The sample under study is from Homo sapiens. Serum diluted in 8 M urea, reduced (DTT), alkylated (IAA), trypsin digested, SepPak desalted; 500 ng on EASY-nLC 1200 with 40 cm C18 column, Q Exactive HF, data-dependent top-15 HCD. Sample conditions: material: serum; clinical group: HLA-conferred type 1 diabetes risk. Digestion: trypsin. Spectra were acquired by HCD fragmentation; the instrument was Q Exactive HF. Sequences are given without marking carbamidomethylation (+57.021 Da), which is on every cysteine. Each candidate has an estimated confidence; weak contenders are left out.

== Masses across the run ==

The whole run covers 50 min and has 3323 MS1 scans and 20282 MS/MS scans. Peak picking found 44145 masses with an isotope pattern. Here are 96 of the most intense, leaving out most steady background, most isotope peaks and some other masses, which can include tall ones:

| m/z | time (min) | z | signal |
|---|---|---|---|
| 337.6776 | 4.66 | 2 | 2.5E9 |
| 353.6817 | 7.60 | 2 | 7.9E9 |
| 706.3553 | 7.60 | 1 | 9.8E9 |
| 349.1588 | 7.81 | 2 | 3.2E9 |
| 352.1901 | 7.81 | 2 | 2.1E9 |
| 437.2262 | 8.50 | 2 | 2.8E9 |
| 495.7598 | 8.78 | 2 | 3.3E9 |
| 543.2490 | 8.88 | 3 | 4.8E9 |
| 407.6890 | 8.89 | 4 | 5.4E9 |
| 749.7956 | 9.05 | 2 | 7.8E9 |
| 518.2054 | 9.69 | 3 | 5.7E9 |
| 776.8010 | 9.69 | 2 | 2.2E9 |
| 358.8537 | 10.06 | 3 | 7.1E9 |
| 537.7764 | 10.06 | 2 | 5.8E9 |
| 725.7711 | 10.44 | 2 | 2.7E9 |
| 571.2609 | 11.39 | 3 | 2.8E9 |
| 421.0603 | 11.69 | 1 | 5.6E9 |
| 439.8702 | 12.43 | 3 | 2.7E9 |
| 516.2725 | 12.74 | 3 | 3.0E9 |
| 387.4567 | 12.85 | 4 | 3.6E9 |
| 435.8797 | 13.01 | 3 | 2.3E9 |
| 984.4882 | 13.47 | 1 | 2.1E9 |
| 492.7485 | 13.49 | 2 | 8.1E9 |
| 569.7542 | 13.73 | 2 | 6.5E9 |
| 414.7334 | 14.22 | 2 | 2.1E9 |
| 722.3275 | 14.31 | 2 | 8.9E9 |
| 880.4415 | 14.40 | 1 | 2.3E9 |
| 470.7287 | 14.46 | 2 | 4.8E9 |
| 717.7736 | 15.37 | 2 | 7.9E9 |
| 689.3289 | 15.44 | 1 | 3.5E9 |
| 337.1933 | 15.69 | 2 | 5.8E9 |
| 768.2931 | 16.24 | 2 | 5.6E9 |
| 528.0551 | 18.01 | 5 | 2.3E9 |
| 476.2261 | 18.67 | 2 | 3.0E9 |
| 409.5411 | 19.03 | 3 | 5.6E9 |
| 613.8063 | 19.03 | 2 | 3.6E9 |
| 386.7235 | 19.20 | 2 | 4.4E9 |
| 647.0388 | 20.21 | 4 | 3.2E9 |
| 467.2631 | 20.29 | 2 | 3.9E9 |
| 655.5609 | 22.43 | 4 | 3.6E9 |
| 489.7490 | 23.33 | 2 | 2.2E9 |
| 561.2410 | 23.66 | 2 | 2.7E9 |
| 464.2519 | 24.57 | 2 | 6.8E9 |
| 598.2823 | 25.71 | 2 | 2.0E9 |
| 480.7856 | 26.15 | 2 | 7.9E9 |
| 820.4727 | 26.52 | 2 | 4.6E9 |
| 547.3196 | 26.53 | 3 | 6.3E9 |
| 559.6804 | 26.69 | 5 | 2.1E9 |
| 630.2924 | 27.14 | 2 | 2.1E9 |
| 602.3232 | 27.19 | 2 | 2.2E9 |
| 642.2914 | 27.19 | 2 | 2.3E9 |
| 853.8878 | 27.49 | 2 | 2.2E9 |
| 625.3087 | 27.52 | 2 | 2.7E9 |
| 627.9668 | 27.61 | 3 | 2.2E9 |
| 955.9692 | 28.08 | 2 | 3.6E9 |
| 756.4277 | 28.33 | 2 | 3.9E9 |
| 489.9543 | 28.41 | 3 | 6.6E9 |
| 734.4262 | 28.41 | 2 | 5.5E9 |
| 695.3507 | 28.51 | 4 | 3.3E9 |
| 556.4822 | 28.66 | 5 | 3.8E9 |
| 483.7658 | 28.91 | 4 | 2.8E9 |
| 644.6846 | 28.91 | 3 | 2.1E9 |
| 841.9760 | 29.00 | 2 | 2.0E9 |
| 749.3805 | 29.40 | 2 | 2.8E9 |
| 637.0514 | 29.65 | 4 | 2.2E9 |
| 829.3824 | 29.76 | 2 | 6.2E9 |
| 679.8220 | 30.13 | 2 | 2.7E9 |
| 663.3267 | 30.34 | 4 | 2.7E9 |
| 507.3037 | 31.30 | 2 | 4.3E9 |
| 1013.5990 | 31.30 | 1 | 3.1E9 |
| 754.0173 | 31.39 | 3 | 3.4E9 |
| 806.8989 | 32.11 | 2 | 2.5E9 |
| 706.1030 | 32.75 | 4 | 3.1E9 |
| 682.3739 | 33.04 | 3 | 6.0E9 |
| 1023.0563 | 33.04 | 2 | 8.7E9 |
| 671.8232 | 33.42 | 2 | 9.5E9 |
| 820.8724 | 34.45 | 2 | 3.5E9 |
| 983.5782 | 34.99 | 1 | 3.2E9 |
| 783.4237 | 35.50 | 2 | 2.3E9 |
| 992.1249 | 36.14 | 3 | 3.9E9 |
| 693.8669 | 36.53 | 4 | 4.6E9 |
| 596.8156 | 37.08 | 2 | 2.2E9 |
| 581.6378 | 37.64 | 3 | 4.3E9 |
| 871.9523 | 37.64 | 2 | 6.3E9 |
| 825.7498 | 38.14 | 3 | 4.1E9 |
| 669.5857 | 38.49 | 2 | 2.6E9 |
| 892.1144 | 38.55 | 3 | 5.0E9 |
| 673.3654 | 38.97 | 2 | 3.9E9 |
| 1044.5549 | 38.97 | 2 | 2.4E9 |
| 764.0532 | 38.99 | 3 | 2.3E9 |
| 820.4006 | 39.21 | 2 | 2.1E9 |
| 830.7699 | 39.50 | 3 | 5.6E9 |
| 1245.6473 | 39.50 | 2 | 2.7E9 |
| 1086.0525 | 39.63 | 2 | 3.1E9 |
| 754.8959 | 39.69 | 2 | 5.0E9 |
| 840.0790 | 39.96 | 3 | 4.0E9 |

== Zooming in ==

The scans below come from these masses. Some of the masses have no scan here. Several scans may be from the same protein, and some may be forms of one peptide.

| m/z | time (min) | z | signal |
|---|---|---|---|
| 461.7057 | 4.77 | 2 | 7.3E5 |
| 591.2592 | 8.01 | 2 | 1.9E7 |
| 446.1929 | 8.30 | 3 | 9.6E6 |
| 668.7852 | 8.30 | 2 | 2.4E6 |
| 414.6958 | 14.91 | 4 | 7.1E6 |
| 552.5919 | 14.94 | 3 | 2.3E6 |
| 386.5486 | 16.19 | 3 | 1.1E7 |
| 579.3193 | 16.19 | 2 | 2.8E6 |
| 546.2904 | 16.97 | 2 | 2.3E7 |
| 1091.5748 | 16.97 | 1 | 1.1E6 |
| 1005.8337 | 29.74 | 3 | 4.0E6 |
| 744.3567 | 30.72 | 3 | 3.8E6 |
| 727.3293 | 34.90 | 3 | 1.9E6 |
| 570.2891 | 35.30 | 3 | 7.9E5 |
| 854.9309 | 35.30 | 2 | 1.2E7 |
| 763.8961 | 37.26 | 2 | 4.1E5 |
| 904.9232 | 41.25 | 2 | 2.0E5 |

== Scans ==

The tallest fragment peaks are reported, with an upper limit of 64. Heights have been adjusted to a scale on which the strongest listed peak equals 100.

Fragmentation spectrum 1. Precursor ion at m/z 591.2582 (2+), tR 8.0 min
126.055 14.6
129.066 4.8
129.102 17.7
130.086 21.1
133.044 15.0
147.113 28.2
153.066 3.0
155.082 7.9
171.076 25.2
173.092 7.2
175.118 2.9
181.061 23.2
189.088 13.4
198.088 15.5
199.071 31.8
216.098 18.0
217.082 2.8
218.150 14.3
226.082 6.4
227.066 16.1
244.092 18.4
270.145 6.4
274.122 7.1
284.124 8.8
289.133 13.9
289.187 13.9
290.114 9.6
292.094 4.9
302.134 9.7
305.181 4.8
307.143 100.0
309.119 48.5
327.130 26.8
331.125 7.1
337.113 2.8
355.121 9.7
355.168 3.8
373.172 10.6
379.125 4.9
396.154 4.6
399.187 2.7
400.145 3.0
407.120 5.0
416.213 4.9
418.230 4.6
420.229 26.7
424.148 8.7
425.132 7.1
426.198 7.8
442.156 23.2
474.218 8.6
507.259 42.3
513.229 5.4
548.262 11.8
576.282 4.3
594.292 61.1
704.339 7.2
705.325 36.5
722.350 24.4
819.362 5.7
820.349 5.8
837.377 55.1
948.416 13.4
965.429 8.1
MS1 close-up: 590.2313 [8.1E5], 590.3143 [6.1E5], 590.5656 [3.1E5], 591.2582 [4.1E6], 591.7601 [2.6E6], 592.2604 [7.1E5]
Candidate sequences:
#1 ESQDQSSLCK (almost certain)
Source protein: Selenoprotein P (SELENOP, P49908)
Peak assignments: y1-H2O (129.102); y1-NH3 (130.086); immonium C(cam) (133.044); y1 (147.113); a2 (189.088); internal-SQ-H2O (198.088); b2-H2O (199.071); internal-SQ (216.098); b2 (217.082); internal-QD (244.092); internal-LC (274.122); y5-NH3++ (289.133); y2-NH3 (290.114); y2 (307.143); b3-H2O (327.130); internal-SQD (331.125); internal-QSSL (416.213); y3 (420.229); b4-H2O (442.156); y8-H2O++ (474.218); y4 (507.259); y5-H2O (576.282); y5 (594.292); y6-H2O (704.339); y6-NH3 (705.325); y6 (722.350); y7-H2O (819.362); y7-NH3 (820.349); y7 (837.377); y8-NH3 (948.416); y8 (965.429)

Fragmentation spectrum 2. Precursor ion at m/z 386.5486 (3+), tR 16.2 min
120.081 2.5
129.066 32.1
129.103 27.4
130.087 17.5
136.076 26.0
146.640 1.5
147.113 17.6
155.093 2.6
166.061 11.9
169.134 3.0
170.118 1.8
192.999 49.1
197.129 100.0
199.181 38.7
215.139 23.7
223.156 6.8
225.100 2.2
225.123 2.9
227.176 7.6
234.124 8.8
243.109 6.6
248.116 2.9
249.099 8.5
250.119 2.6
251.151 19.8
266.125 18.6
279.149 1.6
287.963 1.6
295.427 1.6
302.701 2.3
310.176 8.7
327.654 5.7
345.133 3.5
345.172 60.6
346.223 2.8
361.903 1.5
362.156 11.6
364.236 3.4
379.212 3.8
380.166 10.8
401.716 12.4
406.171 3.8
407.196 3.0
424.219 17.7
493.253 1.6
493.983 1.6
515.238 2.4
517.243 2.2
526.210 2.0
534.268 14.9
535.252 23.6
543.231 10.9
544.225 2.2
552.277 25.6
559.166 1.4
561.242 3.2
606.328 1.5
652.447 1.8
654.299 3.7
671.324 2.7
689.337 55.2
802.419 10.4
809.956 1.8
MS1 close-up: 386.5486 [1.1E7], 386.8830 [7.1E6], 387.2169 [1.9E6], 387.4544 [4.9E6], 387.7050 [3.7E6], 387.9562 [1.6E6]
Candidate sequences:
#1 EIIIHQNYK (almost certain)
Source protein: Plasma kallikrein (KLKB1, P03952)
Peak assignments: y1-H2O (129.103); y1-NH3 (130.087); immonium Y (136.076); y1 (147.113); a2 (215.139); b2-H2O (225.123); y2 (310.176); y5++ (345.172); internal-IIH (364.236); internal-IHQ (379.212); internal-HQN (380.166); y6++ (401.716); internal-QNY (406.171); y3-NH3 (407.196); y3 (424.219); internal-IHQN (493.253); y4-H2O (534.268); y4-NH3 (535.252); internal-HQNY (543.231); y4 (552.277); y5 (689.337); y6 (802.419)

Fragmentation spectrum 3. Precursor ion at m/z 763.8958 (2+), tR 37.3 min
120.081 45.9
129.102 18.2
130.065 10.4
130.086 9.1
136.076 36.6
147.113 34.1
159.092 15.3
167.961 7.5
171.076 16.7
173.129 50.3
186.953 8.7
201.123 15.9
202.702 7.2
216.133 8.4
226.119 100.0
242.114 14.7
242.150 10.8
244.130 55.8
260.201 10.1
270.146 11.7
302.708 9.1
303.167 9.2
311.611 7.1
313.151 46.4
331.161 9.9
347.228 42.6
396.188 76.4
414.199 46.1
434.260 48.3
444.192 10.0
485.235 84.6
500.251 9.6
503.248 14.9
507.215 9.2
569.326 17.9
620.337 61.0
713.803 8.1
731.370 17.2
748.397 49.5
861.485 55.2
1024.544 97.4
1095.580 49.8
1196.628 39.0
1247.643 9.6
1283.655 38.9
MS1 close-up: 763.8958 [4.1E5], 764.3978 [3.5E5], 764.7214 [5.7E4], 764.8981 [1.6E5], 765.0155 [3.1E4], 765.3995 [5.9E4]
Candidate sequences:
#1 [Carbamyl]-SISTAYLQWSSLK (highly likely)
Source protein: Immunoglobulin heavy variable 5-51 (IGHV5-51, A0A0C4DH38) (or a close relative)
Peak assignments: y1-H2O (129.102); y1-NH3 (130.086); immonium Y (136.076); y1 (147.113); immonium W (159.092); internal-IS-CO (173.129); internal-IS (201.123); a2 (216.133); b2-H2O (226.119); internal-LQ (242.150); b2 (244.130); y2 (260.201); a3 (303.167); b3-H2O (313.151); b3 (331.161); y3 (347.228); b4-H2O (414.199); y4 (434.260); b5-H2O (485.235); b5 (503.248); y5 (620.337); y6-NH3 (731.370); y6 (748.397); y7 (861.485); y8 (1024.544); y9 (1095.580); y10 (1196.628); y11 (1283.655)

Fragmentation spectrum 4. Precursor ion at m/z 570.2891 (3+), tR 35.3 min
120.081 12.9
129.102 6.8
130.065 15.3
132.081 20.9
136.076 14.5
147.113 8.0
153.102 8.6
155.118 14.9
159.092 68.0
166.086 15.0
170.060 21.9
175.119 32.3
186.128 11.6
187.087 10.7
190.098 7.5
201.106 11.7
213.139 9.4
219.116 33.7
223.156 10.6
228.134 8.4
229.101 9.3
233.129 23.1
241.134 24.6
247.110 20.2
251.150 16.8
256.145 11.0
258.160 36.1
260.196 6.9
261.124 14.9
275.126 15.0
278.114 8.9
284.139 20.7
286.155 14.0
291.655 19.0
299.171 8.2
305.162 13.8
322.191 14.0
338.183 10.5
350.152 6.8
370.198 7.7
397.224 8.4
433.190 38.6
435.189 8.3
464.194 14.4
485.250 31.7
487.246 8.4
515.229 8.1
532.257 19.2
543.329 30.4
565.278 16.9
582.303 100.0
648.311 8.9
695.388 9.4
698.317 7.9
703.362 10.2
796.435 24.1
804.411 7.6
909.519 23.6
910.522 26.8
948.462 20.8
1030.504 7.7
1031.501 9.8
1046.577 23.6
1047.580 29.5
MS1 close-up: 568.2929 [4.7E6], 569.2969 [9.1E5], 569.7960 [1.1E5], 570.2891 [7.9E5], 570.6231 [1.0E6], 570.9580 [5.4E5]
Candidate sequences:
#1 WYNLAIGSTCPWLK (almost certain)
Source protein: Protein AMBP (AMBP, P02760)
Peak assignments: y1-H2O (129.102); immonium Y (136.076); y1 (147.113); immonium W (159.092); y2 (260.196); b2 (350.152); b3 (464.194); y4 (543.329); b5 (648.311); y5 (703.362); y6 (804.411); y8 (948.462)

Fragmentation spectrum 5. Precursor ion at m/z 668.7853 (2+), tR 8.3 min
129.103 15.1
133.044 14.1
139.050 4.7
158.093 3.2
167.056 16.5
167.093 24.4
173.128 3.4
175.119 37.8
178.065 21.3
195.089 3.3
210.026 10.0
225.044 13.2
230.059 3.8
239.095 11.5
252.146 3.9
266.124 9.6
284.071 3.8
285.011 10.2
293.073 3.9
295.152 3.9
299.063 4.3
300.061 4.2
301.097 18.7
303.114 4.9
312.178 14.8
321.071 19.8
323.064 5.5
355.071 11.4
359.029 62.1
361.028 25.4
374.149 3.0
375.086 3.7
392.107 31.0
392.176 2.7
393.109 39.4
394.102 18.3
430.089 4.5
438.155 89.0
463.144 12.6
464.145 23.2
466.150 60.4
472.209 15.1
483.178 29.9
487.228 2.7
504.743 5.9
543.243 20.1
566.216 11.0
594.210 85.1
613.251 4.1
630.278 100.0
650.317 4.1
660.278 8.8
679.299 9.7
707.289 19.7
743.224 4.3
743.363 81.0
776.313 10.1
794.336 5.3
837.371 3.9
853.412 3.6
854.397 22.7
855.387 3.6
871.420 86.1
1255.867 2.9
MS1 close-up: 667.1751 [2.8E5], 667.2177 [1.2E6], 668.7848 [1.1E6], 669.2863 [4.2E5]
Candidate sequences:
#1 [Gln->pyro-Glu]-QCGHQISACHR (almost certain)
Source protein: Plasma kallikrein (KLKB1, P03952)
Peak assignments: immonium C(cam) (133.044); y1-NH3 (158.093); internal-GH-CO (167.093); y1 (175.119); internal-GH (195.089); internal-HQ (266.124); y2-NH3 (295.152); a3 (301.097); y2 (312.178); a4 (438.155); b4 (466.150); y3 (472.209); internal-CGHQ (483.178); y8++ (504.743); y4 (543.243); a5 (566.216); b5 (594.210); y5-NH3 (613.251); y5 (630.278); precursor-NH3++ (660.278); a6 (679.299); b6 (707.289); y6 (743.363); b7-H2O (776.313); y7-H2O (853.412); y7-NH3 (854.397); y7 (871.420)

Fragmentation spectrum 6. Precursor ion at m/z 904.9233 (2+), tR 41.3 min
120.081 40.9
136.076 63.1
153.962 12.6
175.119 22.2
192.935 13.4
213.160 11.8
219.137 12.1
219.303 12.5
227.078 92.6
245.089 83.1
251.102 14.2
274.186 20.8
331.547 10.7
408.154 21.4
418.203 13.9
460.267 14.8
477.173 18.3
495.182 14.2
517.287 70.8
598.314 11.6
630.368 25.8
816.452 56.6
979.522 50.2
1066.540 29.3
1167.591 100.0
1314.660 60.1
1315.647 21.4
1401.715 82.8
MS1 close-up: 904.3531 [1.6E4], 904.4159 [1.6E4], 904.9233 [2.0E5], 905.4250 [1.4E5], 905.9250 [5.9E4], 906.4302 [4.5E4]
Candidate sequences:
#1 [Carbamyl]-GSGYSFTSYWIGWVR (highly likely)
Source protein: Immunoglobulin heavy variable 5-51 (IGHV5-51, A0A0C4DH38)
Peak assignments: immonium F (120.081); immonium Y (136.076); y1 (175.119); b3-H2O (227.078); b3 (245.089); internal-YS (251.102); y2 (274.186); b4 (408.154); y3 (460.267); b5-H2O (477.173); b5 (495.182); y4 (517.287); y5 (630.368); y6 (816.452); y7 (979.522); y8 (1066.540); y9 (1167.591); y10 (1314.660); y11 (1401.715)

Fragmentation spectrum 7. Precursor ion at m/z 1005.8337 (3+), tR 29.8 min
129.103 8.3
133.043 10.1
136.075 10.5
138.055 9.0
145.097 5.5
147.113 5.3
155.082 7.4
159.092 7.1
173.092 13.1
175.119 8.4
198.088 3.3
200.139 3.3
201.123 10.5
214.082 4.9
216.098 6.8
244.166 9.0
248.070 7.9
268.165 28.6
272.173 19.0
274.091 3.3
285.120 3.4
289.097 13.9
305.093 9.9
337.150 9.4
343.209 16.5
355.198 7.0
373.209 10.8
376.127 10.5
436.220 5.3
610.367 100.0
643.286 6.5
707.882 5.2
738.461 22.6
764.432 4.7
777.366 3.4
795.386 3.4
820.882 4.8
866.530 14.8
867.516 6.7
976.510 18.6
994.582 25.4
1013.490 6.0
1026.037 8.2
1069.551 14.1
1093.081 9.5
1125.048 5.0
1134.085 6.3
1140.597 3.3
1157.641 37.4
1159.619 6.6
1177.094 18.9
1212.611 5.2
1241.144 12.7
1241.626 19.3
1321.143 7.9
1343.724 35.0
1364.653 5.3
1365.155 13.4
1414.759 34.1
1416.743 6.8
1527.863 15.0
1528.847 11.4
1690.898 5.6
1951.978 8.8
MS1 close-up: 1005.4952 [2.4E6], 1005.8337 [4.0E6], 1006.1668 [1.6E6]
Candidate sequences:
#1 ATLSCGASQSVSSSYLAWYQQKPGLAPR isolated at M+2 (almost certain)
Source protein: Immunoglobulin kappa variable 3D-20 (IGKV3D-20, A0A0C4DH25)
Peak assignments: immonium C(cam) (133.043); immonium Y (136.075); a2 (145.097); b2-H2O (155.082); immonium W (159.092); b2 (173.092); y1 (175.119); internal-SQ-H2O (198.088); internal-LS (201.123); internal-SQ (216.098); internal-SC (248.070); b3-H2O (268.165); y2 (272.173); internal-CGA (289.097); internal-SCG (305.093); y3 (343.209); b4-H2O (355.198); b4 (373.209); internal-SCGA (376.127); y6 (610.367); b7-H2O (643.286); y12++ (707.882); y7 (738.461); y13++ (764.432); y8 (866.530); y17++ (976.510); y9 (994.582); y18++ (1026.037); y19++ (1069.551); y10-NH3 (1140.597); y10 (1157.641); y21++ (1177.094); y22++ (1212.611); y23++ (1241.144); y24++ (1321.143); y11 (1343.724); y25++ (1364.653); y25++ 13C (1365.155); y12 (1414.759); y13 (1527.863); y14 (1690.898); y17 (1951.978)

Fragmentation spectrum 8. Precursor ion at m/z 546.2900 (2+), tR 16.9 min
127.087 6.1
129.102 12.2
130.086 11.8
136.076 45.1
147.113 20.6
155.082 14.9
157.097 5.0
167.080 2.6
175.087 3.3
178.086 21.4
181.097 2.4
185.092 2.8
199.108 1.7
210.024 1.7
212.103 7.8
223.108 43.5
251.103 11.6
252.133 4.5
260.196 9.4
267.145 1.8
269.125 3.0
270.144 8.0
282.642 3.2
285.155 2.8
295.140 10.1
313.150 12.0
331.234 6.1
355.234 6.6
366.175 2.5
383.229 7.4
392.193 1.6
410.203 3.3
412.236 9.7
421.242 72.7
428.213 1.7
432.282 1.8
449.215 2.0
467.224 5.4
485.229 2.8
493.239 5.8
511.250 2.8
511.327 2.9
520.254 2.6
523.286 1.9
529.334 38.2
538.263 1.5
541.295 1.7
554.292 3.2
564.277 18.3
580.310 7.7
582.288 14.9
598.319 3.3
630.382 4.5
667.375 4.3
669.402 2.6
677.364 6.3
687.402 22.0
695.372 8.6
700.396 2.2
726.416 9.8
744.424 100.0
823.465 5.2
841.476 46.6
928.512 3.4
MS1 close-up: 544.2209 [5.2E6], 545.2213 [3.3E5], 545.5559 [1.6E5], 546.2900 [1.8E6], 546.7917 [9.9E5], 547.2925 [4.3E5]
Candidate sequences:
#1 YSPGGTPTAIK (almost certain)
Source protein: Plasma kallikrein (KLKB1, P03952)
Peak assignments: internal-PG-CO (127.087); y1-H2O (129.102); y1-NH3 (130.086); immonium Y (136.076); y1 (147.113); internal-PG (155.082); internal-SP-CO (157.097); internal-SP-H2O (167.080); internal-TP-H2O (181.097); internal-SP (185.092); internal-TP (199.108); internal-PGG (212.103); a2 (223.108); b2 (251.103); internal-PTA-H2O (252.133); y2 (260.196); internal-PTA (270.144); internal-PGGT (313.150); y3 (331.234); internal-PTAI (383.229); internal-PGGTP (410.203); y9-H2O++ (412.236); y9++ (421.242); y4 (432.282); internal-PGGTPT (511.250); y5-H2O (511.327); y5 (529.334); y6 (630.382); y7 (687.402); y8-H2O (726.416); y8 (744.424); y9-H2O (823.465); y9 (841.476); y10 (928.512)

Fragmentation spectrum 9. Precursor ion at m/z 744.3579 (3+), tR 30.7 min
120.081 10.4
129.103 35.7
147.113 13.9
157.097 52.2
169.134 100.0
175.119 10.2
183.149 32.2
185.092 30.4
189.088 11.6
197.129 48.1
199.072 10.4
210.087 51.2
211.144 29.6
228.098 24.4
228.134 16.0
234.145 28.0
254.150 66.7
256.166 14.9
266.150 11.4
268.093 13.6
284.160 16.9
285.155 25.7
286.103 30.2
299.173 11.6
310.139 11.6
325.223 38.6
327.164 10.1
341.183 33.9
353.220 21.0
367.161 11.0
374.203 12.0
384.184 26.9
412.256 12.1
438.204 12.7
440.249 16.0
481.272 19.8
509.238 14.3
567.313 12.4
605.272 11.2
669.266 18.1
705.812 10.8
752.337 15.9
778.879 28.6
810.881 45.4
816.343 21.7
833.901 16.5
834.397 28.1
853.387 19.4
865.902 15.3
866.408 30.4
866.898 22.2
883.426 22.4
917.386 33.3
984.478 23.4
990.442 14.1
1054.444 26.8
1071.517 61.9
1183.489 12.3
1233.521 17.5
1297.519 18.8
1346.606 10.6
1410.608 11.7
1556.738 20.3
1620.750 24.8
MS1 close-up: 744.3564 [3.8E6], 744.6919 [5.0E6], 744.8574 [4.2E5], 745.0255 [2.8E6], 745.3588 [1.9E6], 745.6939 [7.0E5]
Candidate sequences:
#1 [Carbamyl]-SPVGVQPILNEHTFCAGM[Oxidation]SK (more likely than not)
Source protein: Haptoglobin (HP, P00738), if the peptide is right
Peak assignments: immonium F (120.081); y1-H2O (129.103); y1 (147.113); b2-H2O (210.087); b2 (228.098); y2 (234.145); internal-PVG (254.150); internal-VGV (256.166); internal-GVQ (285.155); a3 (299.173); b3 (327.164); internal-PVGV (353.220); y4-CH4SO (374.203); b4 (384.184); y4 (438.204); y5 (509.238); internal-PILNE (567.313); y6-CH4SO (605.272); y6 (669.266); y12++ (705.812); y7-CH4SO (752.337); y14-CH4SO++ (778.879); y14++ (810.881); y7 (816.343); y8-CH4SO (853.387); y15-H2O++ (865.902); y15-NH3++ (866.408); y8 (917.386); b18-H2O++ (990.442); y9 (1054.444); y10 (1183.489); y11 (1297.519); y12 (1410.608); y14 (1620.750)

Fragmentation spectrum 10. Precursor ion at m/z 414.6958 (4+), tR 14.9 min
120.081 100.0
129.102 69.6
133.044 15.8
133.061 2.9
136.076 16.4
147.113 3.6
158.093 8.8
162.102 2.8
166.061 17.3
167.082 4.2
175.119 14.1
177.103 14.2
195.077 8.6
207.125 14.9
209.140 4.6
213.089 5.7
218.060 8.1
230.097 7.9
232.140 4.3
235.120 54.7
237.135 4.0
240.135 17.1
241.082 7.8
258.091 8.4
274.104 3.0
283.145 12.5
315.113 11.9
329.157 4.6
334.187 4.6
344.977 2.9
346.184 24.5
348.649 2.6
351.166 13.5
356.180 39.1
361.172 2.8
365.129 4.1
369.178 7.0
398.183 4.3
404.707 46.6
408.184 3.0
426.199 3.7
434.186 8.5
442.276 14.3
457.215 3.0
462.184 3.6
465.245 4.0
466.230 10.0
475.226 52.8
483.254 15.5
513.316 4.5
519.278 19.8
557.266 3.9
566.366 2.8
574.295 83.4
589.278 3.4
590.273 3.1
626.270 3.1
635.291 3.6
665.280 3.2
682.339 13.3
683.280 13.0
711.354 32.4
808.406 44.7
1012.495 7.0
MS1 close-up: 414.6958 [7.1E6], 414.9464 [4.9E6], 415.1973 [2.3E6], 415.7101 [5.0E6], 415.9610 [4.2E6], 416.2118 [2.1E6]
Candidate sequences:
#1 EEKPCGFPHVENGR (almost certain)
Source protein: Coagulation factor XIII B chain (F13B, P05160)
Peak assignments: immonium F (120.081); immonium C(cam) (133.044); y1-NH3 (158.093); y1 (175.119); internal-PH-CO (207.125); internal-HV-CO (209.140); internal-CG (218.060); internal-PC-CO (230.097); y2 (232.140); internal-PH (235.120); internal-HV (237.135); b2-H2O (241.082); internal-PC (258.091); internal-PCG (315.113); y3-NH3 (329.157); internal-PHV (334.187); y3 (346.184); y6++ (356.180); internal-CGF (365.129); b3-H2O (369.178); y7++ (404.707); y4-H2O (457.215); internal-PCGF (462.184); b4-H2O (466.230); y4 (475.226); y5-NH3 (557.266); y5 (574.295); y11++ (635.291); b6-H2O (683.280); y6 (711.354); y7 (808.406); y9 (1012.495)

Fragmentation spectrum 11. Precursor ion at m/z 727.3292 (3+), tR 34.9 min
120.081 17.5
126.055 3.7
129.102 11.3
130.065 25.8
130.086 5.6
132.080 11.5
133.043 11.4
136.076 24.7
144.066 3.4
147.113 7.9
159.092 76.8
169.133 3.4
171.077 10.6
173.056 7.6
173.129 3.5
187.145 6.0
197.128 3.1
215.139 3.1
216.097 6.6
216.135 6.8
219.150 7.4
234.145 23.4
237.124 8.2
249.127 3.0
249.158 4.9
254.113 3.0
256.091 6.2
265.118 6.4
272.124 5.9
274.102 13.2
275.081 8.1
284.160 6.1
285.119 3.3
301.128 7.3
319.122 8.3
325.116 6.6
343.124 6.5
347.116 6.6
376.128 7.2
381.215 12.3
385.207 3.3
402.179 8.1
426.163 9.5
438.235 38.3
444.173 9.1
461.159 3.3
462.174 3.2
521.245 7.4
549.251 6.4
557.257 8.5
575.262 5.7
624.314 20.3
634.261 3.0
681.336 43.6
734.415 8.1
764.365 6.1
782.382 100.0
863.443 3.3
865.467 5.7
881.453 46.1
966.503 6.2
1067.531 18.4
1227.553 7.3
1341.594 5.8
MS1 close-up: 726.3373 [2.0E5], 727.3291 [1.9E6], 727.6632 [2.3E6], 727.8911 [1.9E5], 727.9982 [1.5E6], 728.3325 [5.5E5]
Candidate sequences:
#1 GDTSTIYTNCWVTGWGFSK (almost certain)
Source protein: Plasma kallikrein (KLKB1, P03952)
Peak assignments: immonium F (120.081); y1-H2O (129.102); y1-NH3 (130.086); immonium C(cam) (133.043); immonium Y (136.076); y1 (147.113); immonium W (159.092); b2 (173.056); internal-TI-CO (187.145); internal-TI-H2O (197.128); internal-TI (215.139); internal-TN (216.097); y2-H2O (216.135); y2 (234.145); internal-YT-CO (237.124); b3-H2O (256.091); internal-YT (265.118); b3 (274.102); internal-NC (275.081); internal-GWG (301.128); internal-CW-CO (319.122); b4-H2O (343.124); internal-CW (347.116); internal-TNC (376.128); y3 (381.215); internal-TGWG (402.179); y4 (438.235); b5-H2O (444.173); internal-NCW (461.159); b6-H2O (557.257); b6 (575.262); y5 (624.314); y6 (681.336); y7-H2O (764.365); y7 (782.382); y8-H2O (863.443); y8 (881.453); y9 (1067.531); y10 (1227.553); y11 (1341.594)

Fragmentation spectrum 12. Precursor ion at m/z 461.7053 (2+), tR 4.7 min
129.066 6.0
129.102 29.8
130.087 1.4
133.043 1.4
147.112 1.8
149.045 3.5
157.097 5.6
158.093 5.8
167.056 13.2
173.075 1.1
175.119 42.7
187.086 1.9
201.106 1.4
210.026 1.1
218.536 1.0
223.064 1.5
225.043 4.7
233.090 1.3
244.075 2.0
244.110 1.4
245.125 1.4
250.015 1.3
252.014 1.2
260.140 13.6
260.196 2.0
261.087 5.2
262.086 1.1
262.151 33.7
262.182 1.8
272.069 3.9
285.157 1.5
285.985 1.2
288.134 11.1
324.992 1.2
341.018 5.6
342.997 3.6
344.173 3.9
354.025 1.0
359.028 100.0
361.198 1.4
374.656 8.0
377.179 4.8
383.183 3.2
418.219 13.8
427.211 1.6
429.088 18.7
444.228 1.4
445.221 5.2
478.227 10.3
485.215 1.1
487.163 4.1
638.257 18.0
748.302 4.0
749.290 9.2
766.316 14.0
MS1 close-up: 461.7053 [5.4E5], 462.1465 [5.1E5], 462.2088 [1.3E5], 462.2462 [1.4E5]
Candidate sequences:
#1 GVQCTDSR (almost certain)
Source protein: Thrombospondin-4 (THBS4, P35443)
Peak assignments: a2 (129.102); immonium C(cam) (133.043); b2 (157.097); y1-NH3 (158.093); y1 (175.119); internal-CT-H2O (244.075); y2-NH3 (245.125); internal-CT (262.086); y2 (262.151); b3 (285.157); y6-H2O++ (374.656); y3 (377.179); y4 (478.227); y5 (638.257); y6-NH3 (749.290); y6 (766.316)

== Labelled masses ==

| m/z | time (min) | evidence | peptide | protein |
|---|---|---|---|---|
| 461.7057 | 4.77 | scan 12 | GVQCTDSR | THBS4 |
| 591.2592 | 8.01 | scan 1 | ESQDQSSLCK | SELENOP |
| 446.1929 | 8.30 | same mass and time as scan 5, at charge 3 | [Gln->pyro-Glu]-QCGHQISACHR | KLKB1 |
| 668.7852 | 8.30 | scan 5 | [Gln->pyro-Glu]-QCGHQISACHR | KLKB1 |
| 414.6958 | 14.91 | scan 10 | EEKPCGFPHVENGR | F13B |
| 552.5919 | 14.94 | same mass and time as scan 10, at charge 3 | EEKPCGFPHVENGR | F13B |
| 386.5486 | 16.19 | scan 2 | EIIIHQNYK | KLKB1 |
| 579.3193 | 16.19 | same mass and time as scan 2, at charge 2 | EIIIHQNYK | KLKB1 |
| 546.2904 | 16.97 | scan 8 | YSPGGTPTAIK | KLKB1 |
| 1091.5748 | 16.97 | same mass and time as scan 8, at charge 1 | YSPGGTPTAIK | KLKB1 |
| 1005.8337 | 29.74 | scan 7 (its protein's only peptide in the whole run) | ATLSCGASQSVSSSYLAWYQQKPGLAPR isolated at M+2 | IGKV3D-20 (rests on one peptide) |
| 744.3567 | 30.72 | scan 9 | [Carbamyl]-SPVGVQPILNEHTFCAGM[Oxidation]SK (uncertain) | HP, if the peptide is right |
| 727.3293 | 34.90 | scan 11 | GDTSTIYTNCWVTGWGFSK | KLKB1 |
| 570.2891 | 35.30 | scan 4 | WYNLAIGSTCPWLK | AMBP |
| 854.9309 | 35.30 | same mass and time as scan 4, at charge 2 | WYNLAIGSTCPWLK | AMBP |
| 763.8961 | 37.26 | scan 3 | [Carbamyl]-SISTAYLQWSSLK | IGHV5-51 (or a close relative) |
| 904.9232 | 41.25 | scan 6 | [Carbamyl]-GSGYSFTSYWIGWVR | IGHV5-51 |

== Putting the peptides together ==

- Scans 2, 5, 8 and 11: 4 peptides of Plasma kallikrein (KLKB1, P03952). These scans cover residues 103-113, 170-180, 468-476 and 508-526 of its 638 residues.
- Scans 3 and 6: 2 peptides of Immunoglobulin heavy variable 5-51 (IGHV5-51, A0A0C4DH38). These scans cover residues 43-57 and 94-106 of its 117 residues. 1 of the peptides could also come from a close relative.